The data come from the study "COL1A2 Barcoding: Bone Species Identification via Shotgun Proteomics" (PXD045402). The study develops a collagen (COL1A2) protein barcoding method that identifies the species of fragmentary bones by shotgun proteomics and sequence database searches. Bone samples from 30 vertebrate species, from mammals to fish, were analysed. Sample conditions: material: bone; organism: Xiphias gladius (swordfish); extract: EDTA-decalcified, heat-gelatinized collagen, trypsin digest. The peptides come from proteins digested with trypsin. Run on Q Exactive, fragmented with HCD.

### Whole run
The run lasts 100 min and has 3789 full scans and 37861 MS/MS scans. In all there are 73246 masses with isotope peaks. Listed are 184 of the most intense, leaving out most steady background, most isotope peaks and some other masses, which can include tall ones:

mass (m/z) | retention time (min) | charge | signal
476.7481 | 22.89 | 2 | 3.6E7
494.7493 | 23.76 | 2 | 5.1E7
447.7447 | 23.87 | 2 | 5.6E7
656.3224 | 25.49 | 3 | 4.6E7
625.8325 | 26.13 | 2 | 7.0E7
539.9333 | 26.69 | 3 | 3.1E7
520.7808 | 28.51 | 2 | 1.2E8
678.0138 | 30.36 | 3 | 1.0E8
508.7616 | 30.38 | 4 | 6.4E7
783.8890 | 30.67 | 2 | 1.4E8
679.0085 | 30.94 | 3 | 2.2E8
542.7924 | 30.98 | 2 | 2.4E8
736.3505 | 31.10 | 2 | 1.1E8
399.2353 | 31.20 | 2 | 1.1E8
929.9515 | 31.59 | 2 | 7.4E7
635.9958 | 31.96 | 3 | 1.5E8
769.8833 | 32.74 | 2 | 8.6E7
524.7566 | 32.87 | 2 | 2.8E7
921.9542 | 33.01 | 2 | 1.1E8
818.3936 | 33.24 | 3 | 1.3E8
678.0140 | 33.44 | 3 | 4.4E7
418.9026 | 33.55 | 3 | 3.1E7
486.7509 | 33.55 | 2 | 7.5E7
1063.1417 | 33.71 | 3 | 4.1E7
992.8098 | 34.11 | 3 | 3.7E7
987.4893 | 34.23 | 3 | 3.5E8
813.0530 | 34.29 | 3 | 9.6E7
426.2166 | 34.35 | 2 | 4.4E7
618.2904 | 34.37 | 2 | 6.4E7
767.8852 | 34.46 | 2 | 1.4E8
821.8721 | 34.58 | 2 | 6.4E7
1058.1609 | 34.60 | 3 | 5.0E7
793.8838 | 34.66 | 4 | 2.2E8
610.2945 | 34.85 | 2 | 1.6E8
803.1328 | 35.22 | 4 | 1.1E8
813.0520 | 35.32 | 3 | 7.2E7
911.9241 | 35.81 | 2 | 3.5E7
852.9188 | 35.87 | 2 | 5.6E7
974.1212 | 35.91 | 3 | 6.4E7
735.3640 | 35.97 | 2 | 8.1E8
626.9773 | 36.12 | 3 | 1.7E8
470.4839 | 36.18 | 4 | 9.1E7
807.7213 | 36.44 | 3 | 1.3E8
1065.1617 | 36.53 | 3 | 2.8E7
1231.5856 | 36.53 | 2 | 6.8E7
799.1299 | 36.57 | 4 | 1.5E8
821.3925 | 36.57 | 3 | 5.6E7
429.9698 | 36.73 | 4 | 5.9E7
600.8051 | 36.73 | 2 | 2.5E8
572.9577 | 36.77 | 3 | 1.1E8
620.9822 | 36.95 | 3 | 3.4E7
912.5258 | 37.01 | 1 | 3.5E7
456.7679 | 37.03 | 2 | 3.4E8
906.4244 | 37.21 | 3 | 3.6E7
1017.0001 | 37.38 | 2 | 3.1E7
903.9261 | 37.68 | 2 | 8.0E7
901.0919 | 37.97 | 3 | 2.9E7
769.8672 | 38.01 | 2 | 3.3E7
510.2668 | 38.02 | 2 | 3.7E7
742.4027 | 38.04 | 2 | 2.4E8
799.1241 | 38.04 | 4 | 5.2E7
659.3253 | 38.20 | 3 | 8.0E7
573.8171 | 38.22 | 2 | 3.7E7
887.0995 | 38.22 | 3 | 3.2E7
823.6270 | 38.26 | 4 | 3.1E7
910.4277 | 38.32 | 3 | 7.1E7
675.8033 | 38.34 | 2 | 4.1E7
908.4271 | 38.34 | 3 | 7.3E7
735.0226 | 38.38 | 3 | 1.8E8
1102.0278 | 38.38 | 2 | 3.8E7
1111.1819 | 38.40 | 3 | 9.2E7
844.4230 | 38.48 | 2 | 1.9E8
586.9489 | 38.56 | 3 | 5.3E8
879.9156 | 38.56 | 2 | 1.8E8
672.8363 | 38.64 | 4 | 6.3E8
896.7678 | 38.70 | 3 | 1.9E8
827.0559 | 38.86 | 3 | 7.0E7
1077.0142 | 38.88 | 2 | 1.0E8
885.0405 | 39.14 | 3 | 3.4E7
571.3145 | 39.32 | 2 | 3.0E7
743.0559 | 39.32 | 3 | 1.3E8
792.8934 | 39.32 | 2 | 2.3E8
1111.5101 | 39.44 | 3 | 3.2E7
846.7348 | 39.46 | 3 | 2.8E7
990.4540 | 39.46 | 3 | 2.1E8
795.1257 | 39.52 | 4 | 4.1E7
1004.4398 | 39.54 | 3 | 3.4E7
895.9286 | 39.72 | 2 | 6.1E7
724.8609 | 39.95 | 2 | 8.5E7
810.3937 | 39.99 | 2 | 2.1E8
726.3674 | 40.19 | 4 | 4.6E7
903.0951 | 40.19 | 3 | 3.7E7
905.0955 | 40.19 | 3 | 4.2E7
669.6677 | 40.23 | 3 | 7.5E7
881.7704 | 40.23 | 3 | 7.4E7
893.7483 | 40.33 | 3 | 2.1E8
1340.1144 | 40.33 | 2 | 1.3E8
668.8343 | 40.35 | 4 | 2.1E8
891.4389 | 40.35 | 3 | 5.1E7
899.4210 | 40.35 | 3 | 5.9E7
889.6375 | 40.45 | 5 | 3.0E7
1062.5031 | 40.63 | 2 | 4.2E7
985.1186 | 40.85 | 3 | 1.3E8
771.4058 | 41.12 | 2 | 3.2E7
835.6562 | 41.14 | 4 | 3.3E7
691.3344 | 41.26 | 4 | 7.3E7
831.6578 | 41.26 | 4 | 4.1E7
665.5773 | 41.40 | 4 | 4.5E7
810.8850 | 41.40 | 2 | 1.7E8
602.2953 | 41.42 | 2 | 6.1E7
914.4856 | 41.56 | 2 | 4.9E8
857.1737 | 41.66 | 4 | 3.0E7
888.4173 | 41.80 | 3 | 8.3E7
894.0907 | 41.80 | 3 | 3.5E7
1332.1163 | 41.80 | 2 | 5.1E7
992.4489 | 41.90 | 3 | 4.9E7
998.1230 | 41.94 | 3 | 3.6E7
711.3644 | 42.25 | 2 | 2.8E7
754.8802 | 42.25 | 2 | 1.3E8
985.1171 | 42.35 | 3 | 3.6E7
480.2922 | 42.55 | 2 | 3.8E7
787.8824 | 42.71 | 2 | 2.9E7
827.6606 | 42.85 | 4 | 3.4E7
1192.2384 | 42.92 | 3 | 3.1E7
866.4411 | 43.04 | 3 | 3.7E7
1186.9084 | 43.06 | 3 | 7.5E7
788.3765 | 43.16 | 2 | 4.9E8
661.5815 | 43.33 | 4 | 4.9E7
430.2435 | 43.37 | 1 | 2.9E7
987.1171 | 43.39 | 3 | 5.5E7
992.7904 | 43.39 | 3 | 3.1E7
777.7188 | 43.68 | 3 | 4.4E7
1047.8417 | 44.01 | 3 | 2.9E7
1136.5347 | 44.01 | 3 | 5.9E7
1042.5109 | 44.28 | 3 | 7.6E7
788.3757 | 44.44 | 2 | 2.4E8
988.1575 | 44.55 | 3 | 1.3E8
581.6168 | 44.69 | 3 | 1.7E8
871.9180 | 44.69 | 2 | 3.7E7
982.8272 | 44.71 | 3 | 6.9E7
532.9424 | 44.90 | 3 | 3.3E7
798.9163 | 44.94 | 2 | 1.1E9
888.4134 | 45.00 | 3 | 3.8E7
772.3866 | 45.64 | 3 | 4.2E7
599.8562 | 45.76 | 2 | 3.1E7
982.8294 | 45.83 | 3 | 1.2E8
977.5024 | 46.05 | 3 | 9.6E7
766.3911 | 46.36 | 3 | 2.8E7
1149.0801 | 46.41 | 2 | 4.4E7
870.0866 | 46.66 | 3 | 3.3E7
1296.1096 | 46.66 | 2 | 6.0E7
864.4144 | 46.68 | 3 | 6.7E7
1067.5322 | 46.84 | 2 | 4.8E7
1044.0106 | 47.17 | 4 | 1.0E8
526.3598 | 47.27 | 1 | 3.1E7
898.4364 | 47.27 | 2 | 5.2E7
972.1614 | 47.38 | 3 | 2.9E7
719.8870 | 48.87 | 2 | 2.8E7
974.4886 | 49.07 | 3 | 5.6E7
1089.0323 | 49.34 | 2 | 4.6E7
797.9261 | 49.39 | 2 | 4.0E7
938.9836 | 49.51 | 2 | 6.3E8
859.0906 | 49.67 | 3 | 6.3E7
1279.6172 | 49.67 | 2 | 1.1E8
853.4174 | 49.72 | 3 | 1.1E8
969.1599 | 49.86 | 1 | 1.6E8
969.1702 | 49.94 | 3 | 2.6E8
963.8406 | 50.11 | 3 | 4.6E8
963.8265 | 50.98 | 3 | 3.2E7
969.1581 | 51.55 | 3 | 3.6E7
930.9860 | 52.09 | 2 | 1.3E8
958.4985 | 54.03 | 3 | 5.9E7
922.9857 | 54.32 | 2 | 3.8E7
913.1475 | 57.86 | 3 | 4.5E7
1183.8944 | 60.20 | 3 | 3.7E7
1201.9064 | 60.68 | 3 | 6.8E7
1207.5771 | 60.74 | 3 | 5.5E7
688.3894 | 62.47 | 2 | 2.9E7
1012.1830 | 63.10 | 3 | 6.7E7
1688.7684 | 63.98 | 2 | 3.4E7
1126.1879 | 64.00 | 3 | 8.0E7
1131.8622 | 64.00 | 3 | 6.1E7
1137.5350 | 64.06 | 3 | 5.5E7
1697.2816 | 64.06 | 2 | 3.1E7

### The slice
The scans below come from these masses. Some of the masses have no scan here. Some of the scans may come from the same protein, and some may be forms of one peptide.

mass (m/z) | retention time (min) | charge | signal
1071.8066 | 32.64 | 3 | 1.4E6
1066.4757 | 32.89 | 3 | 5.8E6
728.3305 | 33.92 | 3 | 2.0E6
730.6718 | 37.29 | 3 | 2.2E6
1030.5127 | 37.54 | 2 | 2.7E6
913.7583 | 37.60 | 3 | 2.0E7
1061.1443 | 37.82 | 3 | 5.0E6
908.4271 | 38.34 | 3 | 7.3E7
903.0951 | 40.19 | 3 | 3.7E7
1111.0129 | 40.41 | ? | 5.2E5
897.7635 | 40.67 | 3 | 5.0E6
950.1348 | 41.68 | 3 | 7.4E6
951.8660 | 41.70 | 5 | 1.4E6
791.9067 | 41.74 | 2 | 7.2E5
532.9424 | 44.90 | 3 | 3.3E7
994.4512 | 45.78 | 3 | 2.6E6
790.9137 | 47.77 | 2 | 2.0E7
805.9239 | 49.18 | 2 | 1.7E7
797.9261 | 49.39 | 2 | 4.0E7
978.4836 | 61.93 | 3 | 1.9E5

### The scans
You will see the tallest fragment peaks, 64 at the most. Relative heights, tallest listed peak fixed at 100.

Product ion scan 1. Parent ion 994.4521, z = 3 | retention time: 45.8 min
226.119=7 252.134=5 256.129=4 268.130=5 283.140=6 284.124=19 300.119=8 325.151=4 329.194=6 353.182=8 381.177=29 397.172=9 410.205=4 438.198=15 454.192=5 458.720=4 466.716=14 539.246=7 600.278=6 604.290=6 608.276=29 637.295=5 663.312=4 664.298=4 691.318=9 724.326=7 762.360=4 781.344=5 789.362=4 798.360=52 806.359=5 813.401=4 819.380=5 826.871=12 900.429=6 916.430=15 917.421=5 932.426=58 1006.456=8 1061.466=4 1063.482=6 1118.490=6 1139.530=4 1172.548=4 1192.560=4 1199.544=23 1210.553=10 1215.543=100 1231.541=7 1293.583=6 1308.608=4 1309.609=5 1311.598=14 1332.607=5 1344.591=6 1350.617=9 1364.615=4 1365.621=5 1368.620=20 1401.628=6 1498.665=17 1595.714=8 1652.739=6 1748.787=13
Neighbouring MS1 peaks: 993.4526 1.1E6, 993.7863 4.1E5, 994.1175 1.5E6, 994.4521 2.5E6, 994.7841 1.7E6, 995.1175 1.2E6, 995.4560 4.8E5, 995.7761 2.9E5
Putative IDs: unidentified

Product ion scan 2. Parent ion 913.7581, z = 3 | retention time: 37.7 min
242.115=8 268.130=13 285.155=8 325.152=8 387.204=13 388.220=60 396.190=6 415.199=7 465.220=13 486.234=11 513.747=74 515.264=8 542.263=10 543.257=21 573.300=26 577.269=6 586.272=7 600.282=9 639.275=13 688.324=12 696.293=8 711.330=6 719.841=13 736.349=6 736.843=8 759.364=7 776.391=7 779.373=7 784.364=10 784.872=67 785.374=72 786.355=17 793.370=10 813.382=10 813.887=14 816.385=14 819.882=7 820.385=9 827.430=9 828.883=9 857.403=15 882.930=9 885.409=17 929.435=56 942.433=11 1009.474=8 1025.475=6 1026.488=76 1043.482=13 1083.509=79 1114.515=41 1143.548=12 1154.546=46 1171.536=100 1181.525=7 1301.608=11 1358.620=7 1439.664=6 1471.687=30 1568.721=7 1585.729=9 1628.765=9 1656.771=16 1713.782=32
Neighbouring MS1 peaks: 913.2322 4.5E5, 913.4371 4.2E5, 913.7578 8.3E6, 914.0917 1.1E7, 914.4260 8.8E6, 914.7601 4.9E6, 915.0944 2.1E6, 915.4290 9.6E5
Putative IDs:
#1 VSAGERGEP[Oxidation]GAP[Oxidation]GP[Oxidation]AGFAGPP[Oxidation]GADGQP[Oxidation]GAK, very low
Explained peaks: 388.22 y4; 573.30 y6; 688.32 y7; 759.36 y8; 816.39 y9; 929.44 y10; 465.22 y10^2; 1026.49 y11; 513.75 y11^2; 1083.51 y12; 542.26 y12^2; 1154.55 y13; 1301.61 y14; 1358.62 y15; 719.84 b16^2; 1585.73 b17; 793.37 b17^2; 1656.77 b18; 828.88 b18^2; 1713.78 b19; 857.40 b19^2; 1009.47 b11-H2O; 711.33 b16-NH3^2; 1568.72 b17-NH3; 784.36 b17-H2O^2; 819.88 b18-H2O^2; 820.39 b18-NH3^2; 1628.77 a18; 242.12 internal QP[Oxidation]; 268.13 internal GPP[Oxidation]; 325.15 internal GPP[Oxidation]G

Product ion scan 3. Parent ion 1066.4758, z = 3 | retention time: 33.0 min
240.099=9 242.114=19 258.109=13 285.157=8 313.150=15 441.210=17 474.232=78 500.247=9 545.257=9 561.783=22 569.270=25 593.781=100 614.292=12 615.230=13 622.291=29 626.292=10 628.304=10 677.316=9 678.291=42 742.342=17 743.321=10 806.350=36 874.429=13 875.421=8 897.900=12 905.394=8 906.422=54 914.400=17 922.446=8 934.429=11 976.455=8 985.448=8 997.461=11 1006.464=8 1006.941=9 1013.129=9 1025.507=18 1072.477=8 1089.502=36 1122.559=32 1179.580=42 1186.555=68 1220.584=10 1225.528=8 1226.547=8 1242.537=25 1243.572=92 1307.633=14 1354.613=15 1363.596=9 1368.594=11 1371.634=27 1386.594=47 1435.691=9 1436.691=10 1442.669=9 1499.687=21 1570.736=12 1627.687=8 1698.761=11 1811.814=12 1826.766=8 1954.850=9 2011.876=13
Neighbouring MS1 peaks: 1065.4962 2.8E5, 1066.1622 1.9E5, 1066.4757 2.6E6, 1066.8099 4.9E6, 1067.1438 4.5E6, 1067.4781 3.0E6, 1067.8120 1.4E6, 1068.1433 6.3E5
Putative IDs:
#1 GSP[Oxidation]GSAGNDGAKGEAGAAGAP[Oxidation]GGQGPP[Oxidation]GLQGM[Oxidation]P[Oxidation]GER, very low
Explained peaks: 474.23 y4; 678.29 y6; 806.35 y7; 976.46 y9; 1089.50 y10; 545.26 y10^2; 1186.56 y11; 593.78 y11^2; 1243.57 y12; 622.29 y12^2; 1371.63 y13; 258.11 b3; 1072.48 b13; 1954.85 b24; 2011.88 b25; 614.29 y6-CH4SO; 1025.51 y10-CH4SO; 1122.56 y11-CH4SO; 561.78 y11-CH4SO^2; 1179.58 y12-CH4SO; 1226.55 y12-NH3; 1307.63 y13-CH4SO; 1354.61 y13-NH3; 677.32 y13-H2O^2; 240.10 b3-H2O; 905.39 b23-NH3^2; 242.11 internal GAP[Oxidation]; 313.15 internal AGAP[Oxidation]

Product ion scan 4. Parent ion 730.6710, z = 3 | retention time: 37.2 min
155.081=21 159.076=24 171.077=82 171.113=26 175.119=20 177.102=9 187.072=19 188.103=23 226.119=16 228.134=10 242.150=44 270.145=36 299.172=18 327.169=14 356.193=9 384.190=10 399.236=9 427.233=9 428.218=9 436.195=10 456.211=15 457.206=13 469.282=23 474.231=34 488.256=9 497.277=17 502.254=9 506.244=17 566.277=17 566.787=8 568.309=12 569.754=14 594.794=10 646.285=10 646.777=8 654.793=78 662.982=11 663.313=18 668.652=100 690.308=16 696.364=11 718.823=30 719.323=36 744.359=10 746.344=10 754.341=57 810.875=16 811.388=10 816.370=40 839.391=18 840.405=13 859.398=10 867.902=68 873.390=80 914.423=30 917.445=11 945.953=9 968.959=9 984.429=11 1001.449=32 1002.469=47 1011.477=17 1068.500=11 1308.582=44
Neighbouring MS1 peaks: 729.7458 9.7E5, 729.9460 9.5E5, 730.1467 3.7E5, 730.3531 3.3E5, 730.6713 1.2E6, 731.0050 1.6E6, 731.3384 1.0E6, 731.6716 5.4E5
Putative IDs:
#1 GEPGSVGIAGGP[Oxidation]GHQGPGGMP[Oxidation]GER, very low
Explained peaks: 175.12 y1; 474.23 y4; 719.32 y7; 816.37 y8; 873.39 y9; 1001.45 y10; 569.75 y11^2; 1308.58 y13; 654.79 y13^2; 1002.47 y22^2; 668.65 y22^3; 187.07 b2; 457.21 y4-NH3; 984.43 y10-NH3; 646.29 y13-NH3^2; 159.08 a2; 242.15 internal GIA; 299.17 internal GIAG; 436.20 internal P[Oxidation]GHQ

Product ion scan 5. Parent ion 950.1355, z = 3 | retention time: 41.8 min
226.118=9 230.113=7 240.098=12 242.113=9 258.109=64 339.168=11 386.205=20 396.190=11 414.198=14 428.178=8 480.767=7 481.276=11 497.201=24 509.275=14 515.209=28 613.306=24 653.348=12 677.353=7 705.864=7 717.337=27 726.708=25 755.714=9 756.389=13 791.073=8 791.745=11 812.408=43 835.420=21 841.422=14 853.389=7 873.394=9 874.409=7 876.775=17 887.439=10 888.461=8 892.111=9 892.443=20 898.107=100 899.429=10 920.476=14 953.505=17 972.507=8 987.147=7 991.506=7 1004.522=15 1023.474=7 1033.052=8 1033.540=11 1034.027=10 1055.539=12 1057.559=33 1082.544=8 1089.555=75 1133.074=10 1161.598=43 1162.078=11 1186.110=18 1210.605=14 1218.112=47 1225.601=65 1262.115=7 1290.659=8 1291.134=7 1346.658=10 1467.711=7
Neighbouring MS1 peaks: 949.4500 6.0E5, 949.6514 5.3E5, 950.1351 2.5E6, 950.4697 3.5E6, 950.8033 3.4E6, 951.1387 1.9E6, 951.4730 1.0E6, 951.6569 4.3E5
Putative IDs:
#1 GVP[Oxidation]GSP[Oxidation]GSP[Oxidation]GPAGLSATGKPGPSGLP[Oxidation]GAM[Oxidation]GPR, very low
#2 GVP[Oxidation]GSP[Oxidation]GSP[Oxidation]GPAGLSATGKPGPSGLP[Oxidation]GAMGP[Oxidation]R, very low
Same sequence; the site is what is uncertain.
Explained peaks under the best match: 717.34 y7; 887.44 y9; 1225.60 y13; 613.31 y13^2; 677.35 y14^2; 705.86 y15^2; 756.39 y16^2; 835.42 y18^2; 920.48 y20^2; 1004.52 y22^2; 1089.56 y24^2; 1133.07 y25^2; 1218.11 y27^2; 1346.66 y30^2; 898.11 y30^3; 414.20 b5; 812.41 b19^2; 1161.60 y13-CH4SO; 1057.56 y24-CH4SO^2; 1186.11 y27-CH4SO^2; 396.19 b5-H2O; 386.21 a5; 226.12 internal GPA; 230.11 internal ATG; 240.10 internal P[Oxidation]GS-H2O; 242.11 internal GPS; 258.11 internal P[Oxidation]GS; 339.17 internal P[Oxidation]GPA; 428.18 internal P[Oxidation]GSP[Oxidation]G; 509.28 internal P[Oxidation]GPAGL; 515.21 internal P[Oxidation]GSP[Oxidation]GS

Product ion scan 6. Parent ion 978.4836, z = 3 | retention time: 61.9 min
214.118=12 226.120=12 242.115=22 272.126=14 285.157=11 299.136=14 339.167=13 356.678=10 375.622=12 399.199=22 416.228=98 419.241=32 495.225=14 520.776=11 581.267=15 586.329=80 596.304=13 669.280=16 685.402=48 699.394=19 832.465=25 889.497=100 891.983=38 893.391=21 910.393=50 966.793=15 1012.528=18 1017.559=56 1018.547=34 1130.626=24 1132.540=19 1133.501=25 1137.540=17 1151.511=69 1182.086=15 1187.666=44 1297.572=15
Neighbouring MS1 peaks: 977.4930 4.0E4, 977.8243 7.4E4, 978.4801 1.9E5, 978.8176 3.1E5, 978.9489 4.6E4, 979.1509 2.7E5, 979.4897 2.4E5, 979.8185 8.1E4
Putative IDs:
#1 GPSGESGPP[Oxidation]GAP[Oxidation]GAP[Oxidation]GTGGPLGLQGFVGLP[Oxidation]GAR, very low
Explained peaks: 416.23 y4; 586.33 y6; 685.40 y7; 832.47 y8; 889.50 y9; 1017.56 y10; 1130.63 y11; 1187.67 y12; 699.39 y14^2; 891.98 y19^2; 1012.53 y22^2; 242.12 b3; 299.14 b4; 669.28 b8; 910.39 b11; 1151.51 b14; 399.20 y4-NH3; 285.16 y6-NH3^2; 1133.50 b14-H2O; 214.12 a3; 272.13 internal P[Oxidation]GT; 339.17 internal PP[Oxidation]GA

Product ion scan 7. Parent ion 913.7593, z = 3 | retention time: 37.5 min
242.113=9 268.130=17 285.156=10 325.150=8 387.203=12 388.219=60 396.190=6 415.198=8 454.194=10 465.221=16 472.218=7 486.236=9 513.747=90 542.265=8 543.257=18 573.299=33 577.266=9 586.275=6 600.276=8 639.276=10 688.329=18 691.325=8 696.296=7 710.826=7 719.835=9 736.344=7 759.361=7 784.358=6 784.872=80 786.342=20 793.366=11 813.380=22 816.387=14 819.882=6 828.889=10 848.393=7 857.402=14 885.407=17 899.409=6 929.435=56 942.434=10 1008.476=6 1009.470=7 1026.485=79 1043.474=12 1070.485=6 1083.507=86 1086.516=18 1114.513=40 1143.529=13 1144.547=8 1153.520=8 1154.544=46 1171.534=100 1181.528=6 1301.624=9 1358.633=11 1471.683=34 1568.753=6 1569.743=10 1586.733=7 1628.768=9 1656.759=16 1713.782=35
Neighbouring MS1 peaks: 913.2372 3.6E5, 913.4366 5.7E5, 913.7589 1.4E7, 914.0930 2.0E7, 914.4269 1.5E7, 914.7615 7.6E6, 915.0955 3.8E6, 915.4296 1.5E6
Putative IDs:
#1 VSAGERGEP[Oxidation]GAP[Oxidation]GP[Oxidation]AGFAGPP[Oxidation]GADGQP[Oxidation]GAK, very low
Explained peaks: 388.22 y4; 573.30 y6; 688.33 y7; 759.36 y8; 816.39 y9; 929.44 y10; 465.22 y10^2; 1026.49 y11; 513.75 y11^2; 1083.51 y12; 1154.54 y13; 1301.62 y14; 1358.63 y15; 1070.49 y24^2; 691.33 b15^2; 719.84 b16^2; 793.37 b17^2; 1656.76 b18; 828.89 b18^2; 1713.78 b19; 857.40 b19^2; 1008.48 y11-H2O; 1009.47 b11-H2O; 710.83 b16-H2O^2; 784.36 b17-H2O^2; 819.88 b18-H2O^2; 848.39 b19-H2O^2; 1628.77 a18; 242.11 internal QP[Oxidation]; 268.13 internal GPP[Oxidation]; 325.15 internal GPP[Oxidation]G; 454.19 internal PP[Oxidation]GAD; 472.22 internal ERGE

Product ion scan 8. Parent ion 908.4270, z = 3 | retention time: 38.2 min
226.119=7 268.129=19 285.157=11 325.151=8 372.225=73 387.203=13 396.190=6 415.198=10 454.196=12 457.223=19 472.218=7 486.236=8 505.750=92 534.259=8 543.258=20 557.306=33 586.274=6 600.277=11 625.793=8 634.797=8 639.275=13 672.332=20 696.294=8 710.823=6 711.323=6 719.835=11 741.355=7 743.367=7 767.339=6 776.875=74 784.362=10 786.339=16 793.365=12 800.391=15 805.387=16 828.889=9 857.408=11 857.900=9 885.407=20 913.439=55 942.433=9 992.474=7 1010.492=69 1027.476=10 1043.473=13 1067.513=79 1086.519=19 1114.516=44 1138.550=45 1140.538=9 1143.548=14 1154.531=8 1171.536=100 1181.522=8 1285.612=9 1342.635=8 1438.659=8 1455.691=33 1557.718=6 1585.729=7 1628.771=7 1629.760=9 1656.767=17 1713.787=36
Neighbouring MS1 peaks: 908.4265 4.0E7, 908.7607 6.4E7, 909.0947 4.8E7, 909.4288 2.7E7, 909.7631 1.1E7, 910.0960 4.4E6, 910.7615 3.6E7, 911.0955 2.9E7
Putative IDs:
#1 VSAGERGEP[Oxidation]GAP[Oxidation]GP[Oxidation]AGFAGPP[Oxidation]GADGQPGAK, very low
Explained peaks: 372.23 y4; 557.31 y6; 672.33 y7; 743.37 y8; 800.39 y9; 913.44 y10; 457.22 y10^2; 1010.49 y11; 505.75 y11^2; 1067.51 y12; 534.26 y12^2; 1138.55 y13; 1285.61 y14; 1342.64 y15; 1027.48 b11; 1140.54 b12; 1438.66 b16; 719.84 b16^2; 1585.73 b17; 793.37 b17^2; 1656.77 b18; 828.89 b18^2; 1713.79 b19; 992.47 y11-H2O; 634.80 y14-NH3^2; 710.82 b16-H2O^2; 711.32 b16-NH3^2; 784.36 b17-H2O^2; 1628.77 a18; 226.12 internal QP; 268.13 internal GPP[Oxidation]; 325.15 internal GPP[Oxidation]G; 454.20 internal PP[Oxidation]GAD; 472.22 internal ERGE; 1629.76 a18 13C

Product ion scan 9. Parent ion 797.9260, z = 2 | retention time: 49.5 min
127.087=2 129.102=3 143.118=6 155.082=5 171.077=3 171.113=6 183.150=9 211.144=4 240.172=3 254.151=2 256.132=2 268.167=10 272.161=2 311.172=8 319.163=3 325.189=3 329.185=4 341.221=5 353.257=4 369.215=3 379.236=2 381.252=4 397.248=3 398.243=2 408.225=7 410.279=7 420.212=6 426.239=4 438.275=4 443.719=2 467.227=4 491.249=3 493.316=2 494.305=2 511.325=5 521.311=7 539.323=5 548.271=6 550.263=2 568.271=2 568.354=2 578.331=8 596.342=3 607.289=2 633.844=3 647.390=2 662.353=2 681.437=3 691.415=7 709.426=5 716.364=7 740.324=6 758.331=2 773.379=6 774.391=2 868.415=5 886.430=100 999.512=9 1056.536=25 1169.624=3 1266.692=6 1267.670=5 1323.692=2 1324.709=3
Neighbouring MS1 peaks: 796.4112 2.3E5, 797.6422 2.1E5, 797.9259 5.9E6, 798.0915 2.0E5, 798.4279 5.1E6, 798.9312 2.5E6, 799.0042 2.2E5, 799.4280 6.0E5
Putative IDs:
#1 GLTGPIGLP[Oxidation]GPAGATGDK, fairly high
Explained peaks: 319.16 y3; 420.21 y4; 491.25 y5; 548.27 y6; 716.36 y8; 773.38 y9; 886.43 y10; 443.72 y10^2; 999.51 y11; 1056.54 y12; 1169.62 y13; 1266.69 y14; 633.84 y14^2; 1323.69 y15; 662.35 y15^2; 171.11 b2; 272.16 b3; 329.19 b4; 426.24 b5; 539.32 b6; 596.34 b7; 709.43 b8; 129.10 y1-H2O; 868.42 y10-H2O; 254.15 b3-H2O; 311.17 b4-H2O; 408.23 b5-H2O; 521.31 b6-H2O; 578.33 b7-H2O; 691.42 b8-H2O; 143.12 a2; 398.24 a5; 511.33 a6; 681.44 a8; 127.09 internal GP-CO; 155.08 internal GP; 171.08 internal P[Oxidation]G; 183.15 internal PI-CO; 211.14 internal PI; 256.13 internal TGP; 268.17 internal GPI; 325.19 internal GPIG; 369.22 internal LTGP; 381.25 internal PIGL; 397.25 internal IGLP[Oxidation]; 467.23 internal P[Oxidation]GPAGA

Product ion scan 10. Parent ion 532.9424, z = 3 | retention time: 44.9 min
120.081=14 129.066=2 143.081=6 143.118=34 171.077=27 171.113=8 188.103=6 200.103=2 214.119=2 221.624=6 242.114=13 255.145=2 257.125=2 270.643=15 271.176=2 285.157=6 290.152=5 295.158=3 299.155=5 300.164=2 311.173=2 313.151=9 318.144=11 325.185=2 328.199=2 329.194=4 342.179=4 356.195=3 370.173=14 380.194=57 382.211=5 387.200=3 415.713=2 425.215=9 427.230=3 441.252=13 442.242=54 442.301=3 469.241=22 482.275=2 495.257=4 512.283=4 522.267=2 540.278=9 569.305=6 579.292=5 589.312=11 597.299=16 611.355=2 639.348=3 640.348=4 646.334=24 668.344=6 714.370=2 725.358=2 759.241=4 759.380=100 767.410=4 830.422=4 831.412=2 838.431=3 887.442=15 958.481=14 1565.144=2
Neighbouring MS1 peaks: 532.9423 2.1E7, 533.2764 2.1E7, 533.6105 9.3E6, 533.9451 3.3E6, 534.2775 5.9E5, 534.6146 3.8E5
Putative IDs:
#1 GAAGLP[Oxidation]GVAGAP[Oxidation]GFP[Oxidation]GPR, medium
Explained peaks: 329.19 y3; 442.24 y4; 221.62 y4^2; 589.31 y5; 295.16 y5^2; 646.33 y6; 759.38 y7; 380.19 y7^2; 830.42 y8; 415.71 y8^2; 887.44 y9; 958.48 y10; 129.07 b2; 200.10 b3; 257.13 b4; 540.28 b7; 639.35 b8; 767.41 b10; 255.15 y2-NH3; 425.22 y4-NH3; 522.27 b7-H2O; 512.28 a7; 611.36 a8; 143.08 internal AA; 143.12 internal GL-CO; 171.08 internal P[Oxidation]G; 171.11 internal GL; 242.11 internal GAP[Oxidation]; 285.16 internal GVAG; 313.15 internal AGAP[Oxidation]; 318.14 internal P[Oxidation]GF; 469.24 internal P[Oxidation]GVAGA; 120.08 immonium F

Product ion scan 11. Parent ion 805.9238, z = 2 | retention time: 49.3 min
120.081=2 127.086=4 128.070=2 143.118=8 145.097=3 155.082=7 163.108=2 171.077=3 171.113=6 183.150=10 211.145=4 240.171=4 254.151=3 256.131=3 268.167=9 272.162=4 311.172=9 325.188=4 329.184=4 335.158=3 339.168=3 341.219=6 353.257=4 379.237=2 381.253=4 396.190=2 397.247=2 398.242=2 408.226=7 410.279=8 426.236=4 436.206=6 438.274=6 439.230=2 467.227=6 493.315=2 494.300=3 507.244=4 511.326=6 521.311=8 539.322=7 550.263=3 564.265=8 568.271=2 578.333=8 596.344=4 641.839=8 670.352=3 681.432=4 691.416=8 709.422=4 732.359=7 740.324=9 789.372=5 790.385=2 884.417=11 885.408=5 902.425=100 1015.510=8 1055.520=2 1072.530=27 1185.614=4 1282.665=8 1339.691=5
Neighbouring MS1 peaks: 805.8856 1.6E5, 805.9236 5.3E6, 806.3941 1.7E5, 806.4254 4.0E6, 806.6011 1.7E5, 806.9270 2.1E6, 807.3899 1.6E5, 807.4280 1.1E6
Putative IDs: none found

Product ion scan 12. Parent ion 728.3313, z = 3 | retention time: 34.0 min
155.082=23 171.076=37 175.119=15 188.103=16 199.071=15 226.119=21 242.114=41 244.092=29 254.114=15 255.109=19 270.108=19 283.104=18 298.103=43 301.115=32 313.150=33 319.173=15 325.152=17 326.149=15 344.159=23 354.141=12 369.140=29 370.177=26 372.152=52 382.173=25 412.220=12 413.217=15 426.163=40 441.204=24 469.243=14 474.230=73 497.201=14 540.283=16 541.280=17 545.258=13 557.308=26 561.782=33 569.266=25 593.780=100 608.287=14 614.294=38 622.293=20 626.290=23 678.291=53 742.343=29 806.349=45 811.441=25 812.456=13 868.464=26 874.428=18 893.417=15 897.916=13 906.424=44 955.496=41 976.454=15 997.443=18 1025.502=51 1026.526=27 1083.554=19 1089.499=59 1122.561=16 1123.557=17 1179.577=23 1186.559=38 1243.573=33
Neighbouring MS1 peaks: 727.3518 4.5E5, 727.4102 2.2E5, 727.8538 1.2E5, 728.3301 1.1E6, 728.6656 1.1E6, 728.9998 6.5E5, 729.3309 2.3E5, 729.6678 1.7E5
Putative IDs:
#1 GEAGAAGAP[Oxidation]GGQGPP[Oxidation]GLQGM[Oxidation]P[Oxidation]GER, very low
Explained peaks: 175.12 y1; 474.23 y4; 678.29 y6; 806.35 y7; 976.45 y9; 1089.50 y10; 545.26 y10^2; 1186.56 y11; 593.78 y11^2; 1243.57 y12; 622.29 y12^2; 997.44 b13; 344.16 y3-NH3; 614.29 y6-CH4SO; 1025.50 y10-CH4SO; 1122.56 y11-CH4SO; 561.78 y11-CH4SO^2; 1179.58 y12-CH4SO; 242.11 internal GAP[Oxidation]; 313.15 internal AGAP[Oxidation]; 325.15 internal GPP[Oxidation]G; 412.22 internal P[Oxidation]GLQ; 469.24 internal P[Oxidation]GLQG; 1123.56 y11-CH4SO 13C

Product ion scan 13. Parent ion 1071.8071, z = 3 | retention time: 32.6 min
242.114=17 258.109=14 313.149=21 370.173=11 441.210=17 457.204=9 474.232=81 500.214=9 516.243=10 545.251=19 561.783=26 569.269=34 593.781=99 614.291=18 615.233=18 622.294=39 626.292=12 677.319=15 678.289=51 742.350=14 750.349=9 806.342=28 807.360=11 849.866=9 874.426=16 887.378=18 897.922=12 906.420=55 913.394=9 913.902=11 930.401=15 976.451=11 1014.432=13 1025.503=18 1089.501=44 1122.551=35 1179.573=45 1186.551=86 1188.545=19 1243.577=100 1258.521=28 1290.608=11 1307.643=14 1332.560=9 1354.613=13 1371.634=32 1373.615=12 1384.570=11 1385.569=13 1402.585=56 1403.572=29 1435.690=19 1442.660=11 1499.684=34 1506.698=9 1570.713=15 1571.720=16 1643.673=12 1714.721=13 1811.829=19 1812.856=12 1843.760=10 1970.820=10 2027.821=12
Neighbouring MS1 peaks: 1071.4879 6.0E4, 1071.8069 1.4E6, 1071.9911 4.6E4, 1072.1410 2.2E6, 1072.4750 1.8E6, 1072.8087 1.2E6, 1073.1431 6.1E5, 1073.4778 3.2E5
Putative IDs:
#1 GSP[Oxidation]GSAGNDGAKGEAGAAGAP[Oxidation]GGQGP[Oxidation]P[Oxidation]GLQGM[Oxidation]P[Oxidation]GER, very low
Explained peaks: 474.23 y4; 678.29 y6; 806.34 y7; 976.45 y9; 1089.50 y10; 545.25 y10^2; 258.11 b3; 913.90 b23^2; 457.20 y4-NH3; 614.29 y6-CH4SO; 742.35 y7-CH4SO; 1025.50 y10-CH4SO

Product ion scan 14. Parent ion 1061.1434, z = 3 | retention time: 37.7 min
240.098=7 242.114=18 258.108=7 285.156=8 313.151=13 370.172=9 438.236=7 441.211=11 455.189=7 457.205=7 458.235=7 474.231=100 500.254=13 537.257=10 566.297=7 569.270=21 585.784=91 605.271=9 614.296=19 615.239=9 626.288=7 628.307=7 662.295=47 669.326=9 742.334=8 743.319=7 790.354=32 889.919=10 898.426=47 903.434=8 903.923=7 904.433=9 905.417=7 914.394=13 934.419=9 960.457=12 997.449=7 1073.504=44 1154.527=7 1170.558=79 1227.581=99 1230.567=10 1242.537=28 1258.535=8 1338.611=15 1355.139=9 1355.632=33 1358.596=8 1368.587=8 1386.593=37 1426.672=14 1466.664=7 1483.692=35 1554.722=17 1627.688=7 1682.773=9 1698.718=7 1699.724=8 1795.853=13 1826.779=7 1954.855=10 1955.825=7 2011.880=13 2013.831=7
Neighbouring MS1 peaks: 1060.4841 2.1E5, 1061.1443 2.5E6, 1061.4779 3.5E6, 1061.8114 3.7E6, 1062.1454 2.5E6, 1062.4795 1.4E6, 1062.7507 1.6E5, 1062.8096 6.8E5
Putative IDs:
#1 GSP[Oxidation]GSAGNDGAKGEAGAAGAP[Oxidation]GGQGPP[Oxidation]GLQGMP[Oxidation]GER, very low
Explained peaks: 474.23 y4; 605.27 y5; 662.30 y6; 790.35 y7; 903.43 y8; 960.46 y9; 1073.50 y10; 537.26 y10^2; 1170.56 y11; 585.78 y11^2; 1227.58 y12; 614.30 y12^2; 1355.63 y13; 258.11 b3; 1826.78 b23; 1954.86 b24; 2011.88 b25; 457.21 y4-NH3; 1338.61 y13-NH3; 669.33 y13-H2O^2; 240.10 b3-H2O; 455.19 b6-H2O; 242.11 internal GAP[Oxidation]; 313.15 internal AGAP[Oxidation]; 566.30 internal PP[Oxidation]GLQG

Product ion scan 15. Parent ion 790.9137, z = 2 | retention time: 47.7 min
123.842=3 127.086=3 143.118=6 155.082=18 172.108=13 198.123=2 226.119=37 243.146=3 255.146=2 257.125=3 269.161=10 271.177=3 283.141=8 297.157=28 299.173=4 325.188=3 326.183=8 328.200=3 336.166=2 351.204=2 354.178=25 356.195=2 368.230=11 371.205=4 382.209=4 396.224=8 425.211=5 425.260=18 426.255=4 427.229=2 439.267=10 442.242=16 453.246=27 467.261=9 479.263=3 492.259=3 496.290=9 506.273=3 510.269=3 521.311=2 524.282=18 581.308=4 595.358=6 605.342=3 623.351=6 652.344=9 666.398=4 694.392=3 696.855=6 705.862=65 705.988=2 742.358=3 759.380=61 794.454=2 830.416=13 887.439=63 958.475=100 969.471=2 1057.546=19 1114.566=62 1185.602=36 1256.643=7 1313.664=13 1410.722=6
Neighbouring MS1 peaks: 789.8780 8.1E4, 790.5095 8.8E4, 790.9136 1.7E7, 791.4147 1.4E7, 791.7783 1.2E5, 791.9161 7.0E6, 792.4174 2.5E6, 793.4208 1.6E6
Putative IDs:
#1 GAAGPLGVAGAP[Oxidation]GFP[Oxidation]GPR, very low
#2 GAAGLPGVAGAP[Oxidation]GFP[Oxidation]GPR, very low
These differ by one swap of neighbours.
Explained peaks under the best match: 442.24 y4; 759.38 y7; 830.42 y8; 887.44 y9; 958.48 y10; 1057.55 y11; 1114.57 y12; 257.13 b4; 354.18 b5; 467.26 b6; 524.28 b7; 623.35 b8; 694.39 b9; 255.15 y2-NH3; 425.21 y4-NH3; 742.36 y7-NH3; 336.17 b5-H2O; 506.27 b7-H2O; 605.34 b8-H2O; 172.11 a3; 326.18 a5; 439.27 a6; 496.29 a7; 595.36 a8; 666.40 a9; 127.09 internal GP-CO; 155.08 internal GP; 226.12 internal AGP; 297.16 internal AAGP; 299.17 internal VAGA; 325.19 internal GPLG

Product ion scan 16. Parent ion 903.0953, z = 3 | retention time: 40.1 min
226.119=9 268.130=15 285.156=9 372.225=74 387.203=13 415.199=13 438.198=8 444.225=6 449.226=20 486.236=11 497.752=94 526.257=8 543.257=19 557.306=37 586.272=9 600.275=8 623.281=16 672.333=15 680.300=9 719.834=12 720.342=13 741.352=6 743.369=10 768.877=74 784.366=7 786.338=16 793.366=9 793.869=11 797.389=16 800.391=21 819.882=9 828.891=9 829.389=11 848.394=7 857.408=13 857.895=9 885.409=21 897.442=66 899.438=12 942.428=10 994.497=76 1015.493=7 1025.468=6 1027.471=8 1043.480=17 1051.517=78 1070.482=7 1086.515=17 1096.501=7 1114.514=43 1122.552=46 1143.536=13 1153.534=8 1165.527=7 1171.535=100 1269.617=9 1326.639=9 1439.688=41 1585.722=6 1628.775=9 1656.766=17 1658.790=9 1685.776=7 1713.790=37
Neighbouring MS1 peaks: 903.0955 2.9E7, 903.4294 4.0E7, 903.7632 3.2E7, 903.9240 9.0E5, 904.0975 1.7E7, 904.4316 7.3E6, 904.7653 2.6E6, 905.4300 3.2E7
Putative IDs:
#1 VSAGERGEP[Oxidation]GAP[Oxidation]GP[Oxidation]AGFAGPPGADGQPGAK, very low
Explained peaks: 372.23 y4; 557.31 y6; 672.33 y7; 743.37 y8; 800.39 y9; 897.44 y10; 449.23 y10^2; 994.50 y11; 497.75 y11^2; 1051.52 y12; 526.26 y12^2; 1122.55 y13; 1269.62 y14; 1326.64 y15; 1027.47 b11; 719.83 b16^2; 1585.72 b17; 793.37 b17^2; 1656.77 b18; 828.89 b18^2; 1713.79 b19; 857.41 b19^2; 819.88 b18-H2O^2; 848.39 b19-H2O^2; 1628.78 a18; 226.12 internal QP; 438.20 internal PPGAD; 720.34 b16^2 13C; 793.87 b17^2 13C; 829.39 b18^2 13C

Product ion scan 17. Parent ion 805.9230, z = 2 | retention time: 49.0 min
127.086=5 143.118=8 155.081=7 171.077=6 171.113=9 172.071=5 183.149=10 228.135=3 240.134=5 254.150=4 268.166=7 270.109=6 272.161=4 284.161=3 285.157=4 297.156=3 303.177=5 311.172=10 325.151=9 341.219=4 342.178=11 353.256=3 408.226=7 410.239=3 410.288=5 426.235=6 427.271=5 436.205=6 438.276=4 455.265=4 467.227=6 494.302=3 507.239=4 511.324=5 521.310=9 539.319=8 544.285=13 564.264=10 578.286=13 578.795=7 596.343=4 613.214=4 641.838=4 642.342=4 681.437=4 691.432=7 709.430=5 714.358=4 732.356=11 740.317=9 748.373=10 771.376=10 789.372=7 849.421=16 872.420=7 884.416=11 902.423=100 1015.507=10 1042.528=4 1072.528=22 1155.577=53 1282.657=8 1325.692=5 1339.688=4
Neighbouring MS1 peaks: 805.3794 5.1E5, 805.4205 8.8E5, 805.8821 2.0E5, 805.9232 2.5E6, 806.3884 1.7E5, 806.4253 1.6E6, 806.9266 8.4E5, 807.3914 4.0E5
Putative IDs: unknown

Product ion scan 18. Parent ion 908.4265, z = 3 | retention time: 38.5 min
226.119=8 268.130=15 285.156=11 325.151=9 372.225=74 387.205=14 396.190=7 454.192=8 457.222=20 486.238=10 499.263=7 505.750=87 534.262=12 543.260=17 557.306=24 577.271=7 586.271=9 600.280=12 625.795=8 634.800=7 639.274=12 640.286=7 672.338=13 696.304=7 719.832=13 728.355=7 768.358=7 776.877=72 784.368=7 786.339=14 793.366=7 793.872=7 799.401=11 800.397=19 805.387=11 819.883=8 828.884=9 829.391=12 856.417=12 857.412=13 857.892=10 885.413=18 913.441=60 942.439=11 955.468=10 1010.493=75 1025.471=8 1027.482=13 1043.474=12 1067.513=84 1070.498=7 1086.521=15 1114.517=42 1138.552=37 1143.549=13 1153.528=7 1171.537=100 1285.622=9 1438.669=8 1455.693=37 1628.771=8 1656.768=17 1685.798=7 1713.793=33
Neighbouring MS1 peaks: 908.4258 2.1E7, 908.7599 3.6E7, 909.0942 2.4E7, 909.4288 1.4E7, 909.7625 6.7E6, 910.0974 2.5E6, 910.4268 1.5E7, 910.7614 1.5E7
Putative IDs:
#1 VSAGERGEP[Oxidation]GAP[Oxidation]GP[Oxidation]AGFAGPP[Oxidation]GADGQPGAK, very low
Explained peaks: 372.23 y4; 557.31 y6; 672.34 y7; 800.40 y9; 913.44 y10; 457.22 y10^2; 1010.49 y11; 505.75 y11^2; 1067.51 y12; 534.26 y12^2; 1138.55 y13; 1285.62 y14; 1027.48 b11; 1438.67 b16; 719.83 b16^2; 793.37 b17^2; 1656.77 b18; 828.88 b18^2; 1713.79 b19; 634.80 y14-NH3^2; 1025.47 y23-NH3^2; 784.37 b17-H2O^2; 819.88 b18-H2O^2; 1628.77 a18; 1685.80 a19; 226.12 internal QP; 268.13 internal GPP[Oxidation]; 325.15 internal GPP[Oxidation]G; 454.19 internal PP[Oxidation]GAD; 793.87 b17^2 13C; 829.39 b18^2 13C

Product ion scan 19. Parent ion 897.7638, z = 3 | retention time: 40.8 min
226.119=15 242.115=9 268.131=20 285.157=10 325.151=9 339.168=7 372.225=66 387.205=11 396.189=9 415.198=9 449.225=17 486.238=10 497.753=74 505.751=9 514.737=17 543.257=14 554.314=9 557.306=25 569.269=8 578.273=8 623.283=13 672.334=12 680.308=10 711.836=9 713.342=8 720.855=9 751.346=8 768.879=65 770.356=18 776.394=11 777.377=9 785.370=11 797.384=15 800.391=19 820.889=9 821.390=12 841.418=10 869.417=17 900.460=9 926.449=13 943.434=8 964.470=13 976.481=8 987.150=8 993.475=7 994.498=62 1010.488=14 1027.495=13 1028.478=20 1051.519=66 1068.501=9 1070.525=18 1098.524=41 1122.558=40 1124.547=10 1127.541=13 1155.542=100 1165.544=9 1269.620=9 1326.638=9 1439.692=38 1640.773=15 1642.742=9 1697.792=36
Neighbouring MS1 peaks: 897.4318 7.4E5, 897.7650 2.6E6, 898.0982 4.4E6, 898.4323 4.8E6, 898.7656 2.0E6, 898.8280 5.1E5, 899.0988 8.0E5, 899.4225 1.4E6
Putative IDs:
#1 VSAGERGEP[Oxidation]GAP[Oxidation]GPAGFAGPPGADGQPGAK, very low
Explained peaks: 372.23 y4; 557.31 y6; 672.33 y7; 800.39 y9; 449.23 y10^2; 994.50 y11; 497.75 y11^2; 1051.52 y12; 1122.56 y13; 1269.62 y14; 1326.64 y15; 1124.55 y25^2; 711.84 b16^2; 785.37 b17^2; 1640.77 b18; 820.89 b18^2; 1697.79 b19; 1010.49 b23^2; 976.48 y11-H2O; 226.12 internal QP; 242.12 internal P[Oxidation]GA; 268.13 internal P[Oxidation]GP; 339.17 internal AP[Oxidation]GP; 396.19 internal P[Oxidation]GPAG; 543.26 internal P[Oxidation]GPAGF; 821.39 b18^2 13C

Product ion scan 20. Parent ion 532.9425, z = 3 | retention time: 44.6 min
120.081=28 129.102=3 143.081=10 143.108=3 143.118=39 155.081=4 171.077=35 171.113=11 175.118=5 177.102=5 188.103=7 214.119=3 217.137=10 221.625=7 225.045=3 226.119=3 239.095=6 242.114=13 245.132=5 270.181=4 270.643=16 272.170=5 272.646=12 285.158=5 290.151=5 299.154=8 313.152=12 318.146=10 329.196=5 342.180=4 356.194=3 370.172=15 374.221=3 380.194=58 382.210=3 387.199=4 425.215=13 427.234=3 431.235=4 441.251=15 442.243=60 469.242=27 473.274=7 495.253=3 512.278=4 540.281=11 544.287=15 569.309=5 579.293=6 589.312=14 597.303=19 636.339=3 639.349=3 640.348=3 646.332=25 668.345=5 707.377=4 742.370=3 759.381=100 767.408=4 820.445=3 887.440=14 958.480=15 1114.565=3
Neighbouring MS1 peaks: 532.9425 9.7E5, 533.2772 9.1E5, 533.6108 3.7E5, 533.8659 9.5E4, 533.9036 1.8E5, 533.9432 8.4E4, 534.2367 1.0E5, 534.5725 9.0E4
Putative IDs:
#1 GAAGLP[Oxidation]GVAGAP[Oxidation]GFP[Oxidation]GPR, medium
Explained peaks: 175.12 y1; 272.17 y2; 329.20 y3; 442.24 y4; 221.63 y4^2; 589.31 y5; 646.33 y6; 759.38 y7; 380.19 y7^2; 887.44 y9; 958.48 y10; 1114.57 y12; 540.28 b7; 639.35 b8; 767.41 b10; 425.22 y4-NH3; 143.08 internal AA; 143.12 internal GL-CO; 155.08 internal GP; 171.08 internal P[Oxidation]G; 171.11 internal GL; 242.11 internal GAP[Oxidation]; 285.16 internal GVAG; 313.15 internal AGAP[Oxidation]; 318.15 internal P[Oxidation]GF; 469.24 internal P[Oxidation]GVAGA; 120.08 immonium F

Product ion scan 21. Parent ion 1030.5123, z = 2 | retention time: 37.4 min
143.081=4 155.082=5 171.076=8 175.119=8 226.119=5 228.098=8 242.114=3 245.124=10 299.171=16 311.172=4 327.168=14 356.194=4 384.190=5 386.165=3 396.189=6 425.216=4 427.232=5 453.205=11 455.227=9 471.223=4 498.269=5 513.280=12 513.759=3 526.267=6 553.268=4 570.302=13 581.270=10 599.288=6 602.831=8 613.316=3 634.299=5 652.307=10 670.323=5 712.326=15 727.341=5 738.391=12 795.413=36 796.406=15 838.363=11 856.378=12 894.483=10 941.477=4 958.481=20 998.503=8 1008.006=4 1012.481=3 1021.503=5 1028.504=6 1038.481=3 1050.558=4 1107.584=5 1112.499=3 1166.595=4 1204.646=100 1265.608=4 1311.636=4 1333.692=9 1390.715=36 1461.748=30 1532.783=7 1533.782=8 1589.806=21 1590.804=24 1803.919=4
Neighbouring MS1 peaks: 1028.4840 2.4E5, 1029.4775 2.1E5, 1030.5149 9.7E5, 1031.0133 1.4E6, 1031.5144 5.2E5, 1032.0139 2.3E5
Putative IDs:
#1 GSP[Oxidation]GGAGGLGEPGRVGPPGPSGAR, very low
Explained peaks: 175.12 y1; 738.39 y8; 795.41 y9; 894.48 y10; 1107.58 y12; 1204.65 y13; 602.83 y13^2; 1333.69 y14; 1390.72 y15; 958.48 y22^2; 670.32 b9; 727.34 b10; 856.38 b11; 1265.61 b15; 526.27 y6-H2O; 652.31 b9-H2O; 838.36 b11-H2O; 1021.50 parent-H2O^2; 143.08 internal P[Oxidation]G-CO; 155.08 internal PG; 171.08 internal P[Oxidation]G; 228.10 internal P[Oxidation]GG; 242.11 internal GPS; 299.17 internal AGGL; 396.19 internal PGPSG

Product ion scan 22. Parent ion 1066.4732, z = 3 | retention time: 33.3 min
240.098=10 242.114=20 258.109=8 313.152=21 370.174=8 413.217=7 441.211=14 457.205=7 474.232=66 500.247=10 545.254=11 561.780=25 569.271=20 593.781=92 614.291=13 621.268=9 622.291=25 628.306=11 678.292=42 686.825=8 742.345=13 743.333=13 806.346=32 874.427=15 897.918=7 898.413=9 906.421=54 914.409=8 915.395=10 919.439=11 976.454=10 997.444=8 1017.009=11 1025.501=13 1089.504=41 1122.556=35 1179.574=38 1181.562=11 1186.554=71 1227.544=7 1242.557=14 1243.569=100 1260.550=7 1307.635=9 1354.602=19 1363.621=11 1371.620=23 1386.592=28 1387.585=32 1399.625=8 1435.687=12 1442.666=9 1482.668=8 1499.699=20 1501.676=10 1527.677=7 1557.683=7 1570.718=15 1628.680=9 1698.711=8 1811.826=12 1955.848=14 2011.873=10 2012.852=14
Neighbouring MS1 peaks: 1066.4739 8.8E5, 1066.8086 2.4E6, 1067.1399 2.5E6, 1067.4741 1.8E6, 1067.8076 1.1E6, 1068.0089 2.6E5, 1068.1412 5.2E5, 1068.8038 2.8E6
Putative IDs:
#1 GSP[Oxidation]GSAGNDGAKGEAGAAGAP[Oxidation]GGQGPP[Oxidation]GLQGM[Oxidation]P[Oxidation]GER, very low
Explained peaks: 474.23 y4; 621.27 y5; 678.29 y6; 806.35 y7; 919.44 y8; 976.45 y9; 1089.50 y10; 545.25 y10^2; 1186.55 y11; 593.78 y11^2; 1243.57 y12; 622.29 y12^2; 1371.62 y13; 743.33 y15^2; 1570.72 y35^2; 258.11 b3; 2011.87 b25; 457.21 y4-NH3; 614.29 y6-CH4SO; 742.35 y7-CH4SO; 1025.50 y10-CH4SO; 1122.56 y11-CH4SO; 561.78 y11-CH4SO^2; 1179.57 y12-CH4SO; 1307.64 y13-CH4SO; 1354.60 y13-NH3; 240.10 b3-H2O; 997.44 b12-H2O; 242.11 internal GAP[Oxidation]; 313.15 internal AGAP[Oxidation]

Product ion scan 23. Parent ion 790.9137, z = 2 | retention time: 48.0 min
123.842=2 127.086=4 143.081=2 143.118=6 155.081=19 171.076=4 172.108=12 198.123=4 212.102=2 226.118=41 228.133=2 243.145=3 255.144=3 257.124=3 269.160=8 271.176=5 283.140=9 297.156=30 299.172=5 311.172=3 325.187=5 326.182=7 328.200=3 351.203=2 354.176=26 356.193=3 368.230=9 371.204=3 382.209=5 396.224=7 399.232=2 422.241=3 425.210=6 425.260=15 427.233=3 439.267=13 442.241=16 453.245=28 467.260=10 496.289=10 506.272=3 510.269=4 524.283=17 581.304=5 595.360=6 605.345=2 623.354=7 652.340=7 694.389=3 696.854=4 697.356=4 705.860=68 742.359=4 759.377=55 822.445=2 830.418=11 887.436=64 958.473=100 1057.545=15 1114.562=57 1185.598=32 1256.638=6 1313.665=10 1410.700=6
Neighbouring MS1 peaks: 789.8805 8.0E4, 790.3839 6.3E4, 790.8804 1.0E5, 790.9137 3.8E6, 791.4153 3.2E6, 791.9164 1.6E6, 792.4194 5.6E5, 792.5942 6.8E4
Putative IDs:
#1 GAAGLPGVAGAP[Oxidation]GFP[Oxidation]GPR, very low
#2 GAAGPLGVAGAP[Oxidation]GFP[Oxidation]GPR, very low
These differ by one swap of neighbours.
Explained peaks under the best match: 442.24 y4; 759.38 y7; 830.42 y8; 887.44 y9; 958.47 y10; 1057.55 y11; 1114.56 y12; 257.12 b4; 467.26 b6; 524.28 b7; 623.35 b8; 694.39 b9; 822.45 b11; 255.14 y2-NH3; 425.21 y4-NH3; 742.36 y7-NH3; 506.27 b7-H2O; 605.35 b8-H2O; 172.11 a3; 439.27 a6; 496.29 a7; 595.36 a8; 127.09 internal PG-CO; 143.08 internal AA; 155.08 internal PG; 171.08 internal P[Oxidation]G; 228.13 internal GVA; 299.17 internal VAGA; 325.19 internal GLPG; 382.21 internal PGVAG; 453.25 internal PGVAGA

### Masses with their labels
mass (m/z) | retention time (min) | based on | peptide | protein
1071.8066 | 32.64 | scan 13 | GSP[Oxidation]GSAGNDGAKGEAGAAGAP[Oxidation]GGQGP[Oxidation]P[Oxidation]GLQGM[Oxidation]P[Oxidation]GER (only a guess) | Collagen alpha-1(I) chain (A0A1S3R8F9), if the peptide is right
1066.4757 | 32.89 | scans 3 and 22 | GSP[Oxidation]GSAGNDGAKGEAGAAGAP[Oxidation]GGQGPP[Oxidation]GLQGM[Oxidation]P[Oxidation]GER (only a guess) | Collagen alpha-1(I) chain (A0A1S3R8F9), if the peptide is right
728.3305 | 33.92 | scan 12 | GEAGAAGAP[Oxidation]GGQGPP[Oxidation]GLQGM[Oxidation]P[Oxidation]GER (only a guess) | Collagen alpha-1(I) chain (A0A1S3R8F9), if the peptide is right
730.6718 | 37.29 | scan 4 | GEPGSVGIAGGP[Oxidation]GHQGPGGMP[Oxidation]GER (only a guess) | Fibrillar collagen NC1 domain-containing protein (A0A060X162), if the peptide is right
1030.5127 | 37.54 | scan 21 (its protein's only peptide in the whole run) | GSP[Oxidation]GGAGGLGEPGRVGPPGPSGAR (only a guess) | COL1A2, if the peptide is right (rests on one peptide)
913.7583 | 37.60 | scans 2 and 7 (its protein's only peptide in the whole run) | VSAGERGEP[Oxidation]GAP[Oxidation]GP[Oxidation]AGFAGPP[Oxidation]GADGQP[Oxidation]GAK (only a guess) | Collagen type II alpha 1 chain (A0A669QDH7), if the peptide is right (rests on one peptide)
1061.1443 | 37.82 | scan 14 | GSP[Oxidation]GSAGNDGAKGEAGAAGAP[Oxidation]GGQGPP[Oxidation]GLQGMP[Oxidation]GER (only a guess) | Collagen alpha-1(I) chain (A0A1S3R8F9), if the peptide is right
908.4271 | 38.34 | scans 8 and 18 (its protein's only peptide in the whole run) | VSAGERGEP[Oxidation]GAP[Oxidation]GP[Oxidation]AGFAGPP[Oxidation]GADGQPGAK (only a guess) | Collagen type II alpha 1 chain (A0A669QDH7), if the peptide is right (rests on one peptide)
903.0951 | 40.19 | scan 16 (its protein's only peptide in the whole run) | VSAGERGEP[Oxidation]GAP[Oxidation]GP[Oxidation]AGFAGPPGADGQPGAK (only a guess) | Collagen type II alpha 1 chain (A0A669QDH7), if the peptide is right (rests on one peptide)
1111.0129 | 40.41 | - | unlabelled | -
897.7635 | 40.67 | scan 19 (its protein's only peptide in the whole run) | VSAGERGEP[Oxidation]GAP[Oxidation]GPAGFAGPPGADGQPGAK (only a guess) | Collagen type II alpha 1 chain (A0A669QDH7), if the peptide is right (rests on one peptide)
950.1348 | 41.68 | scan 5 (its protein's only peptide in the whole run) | GVP[Oxidation]GSP[Oxidation]GSP[Oxidation]GPAGLSATGKPGPSGLP[Oxidation]GAM[Oxidation]GPR (only a guess) | COL10A1, if the peptide is right (rests on one peptide)
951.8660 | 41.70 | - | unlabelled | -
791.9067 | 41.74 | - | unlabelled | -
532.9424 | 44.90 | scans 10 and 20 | GAAGLP[Oxidation]GVAGAP[Oxidation]GFP[Oxidation]GPR (uncertain) | Fibrillar collagen NC1 domain-containing protein (A0A060X162), if the peptide is right
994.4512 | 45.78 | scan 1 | unlabelled | -
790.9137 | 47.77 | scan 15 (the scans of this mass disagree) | GAAGPLGVAGAP[Oxidation]GFP[Oxidation]GPR (only a guess) | -
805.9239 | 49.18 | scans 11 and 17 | unlabelled | -
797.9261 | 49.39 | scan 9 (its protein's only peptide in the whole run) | GLTGPIGLP[Oxidation]GPAGATGDK | Uncharacterized protein (A0A3B4TQU3) (rests on one peptide)
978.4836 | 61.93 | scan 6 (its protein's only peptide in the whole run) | GPSGESGPP[Oxidation]GAP[Oxidation]GAP[Oxidation]GTGGPLGLQGFVGLP[Oxidation]GAR (only a guess) | COL1A2, if the peptide is right (rests on one peptide)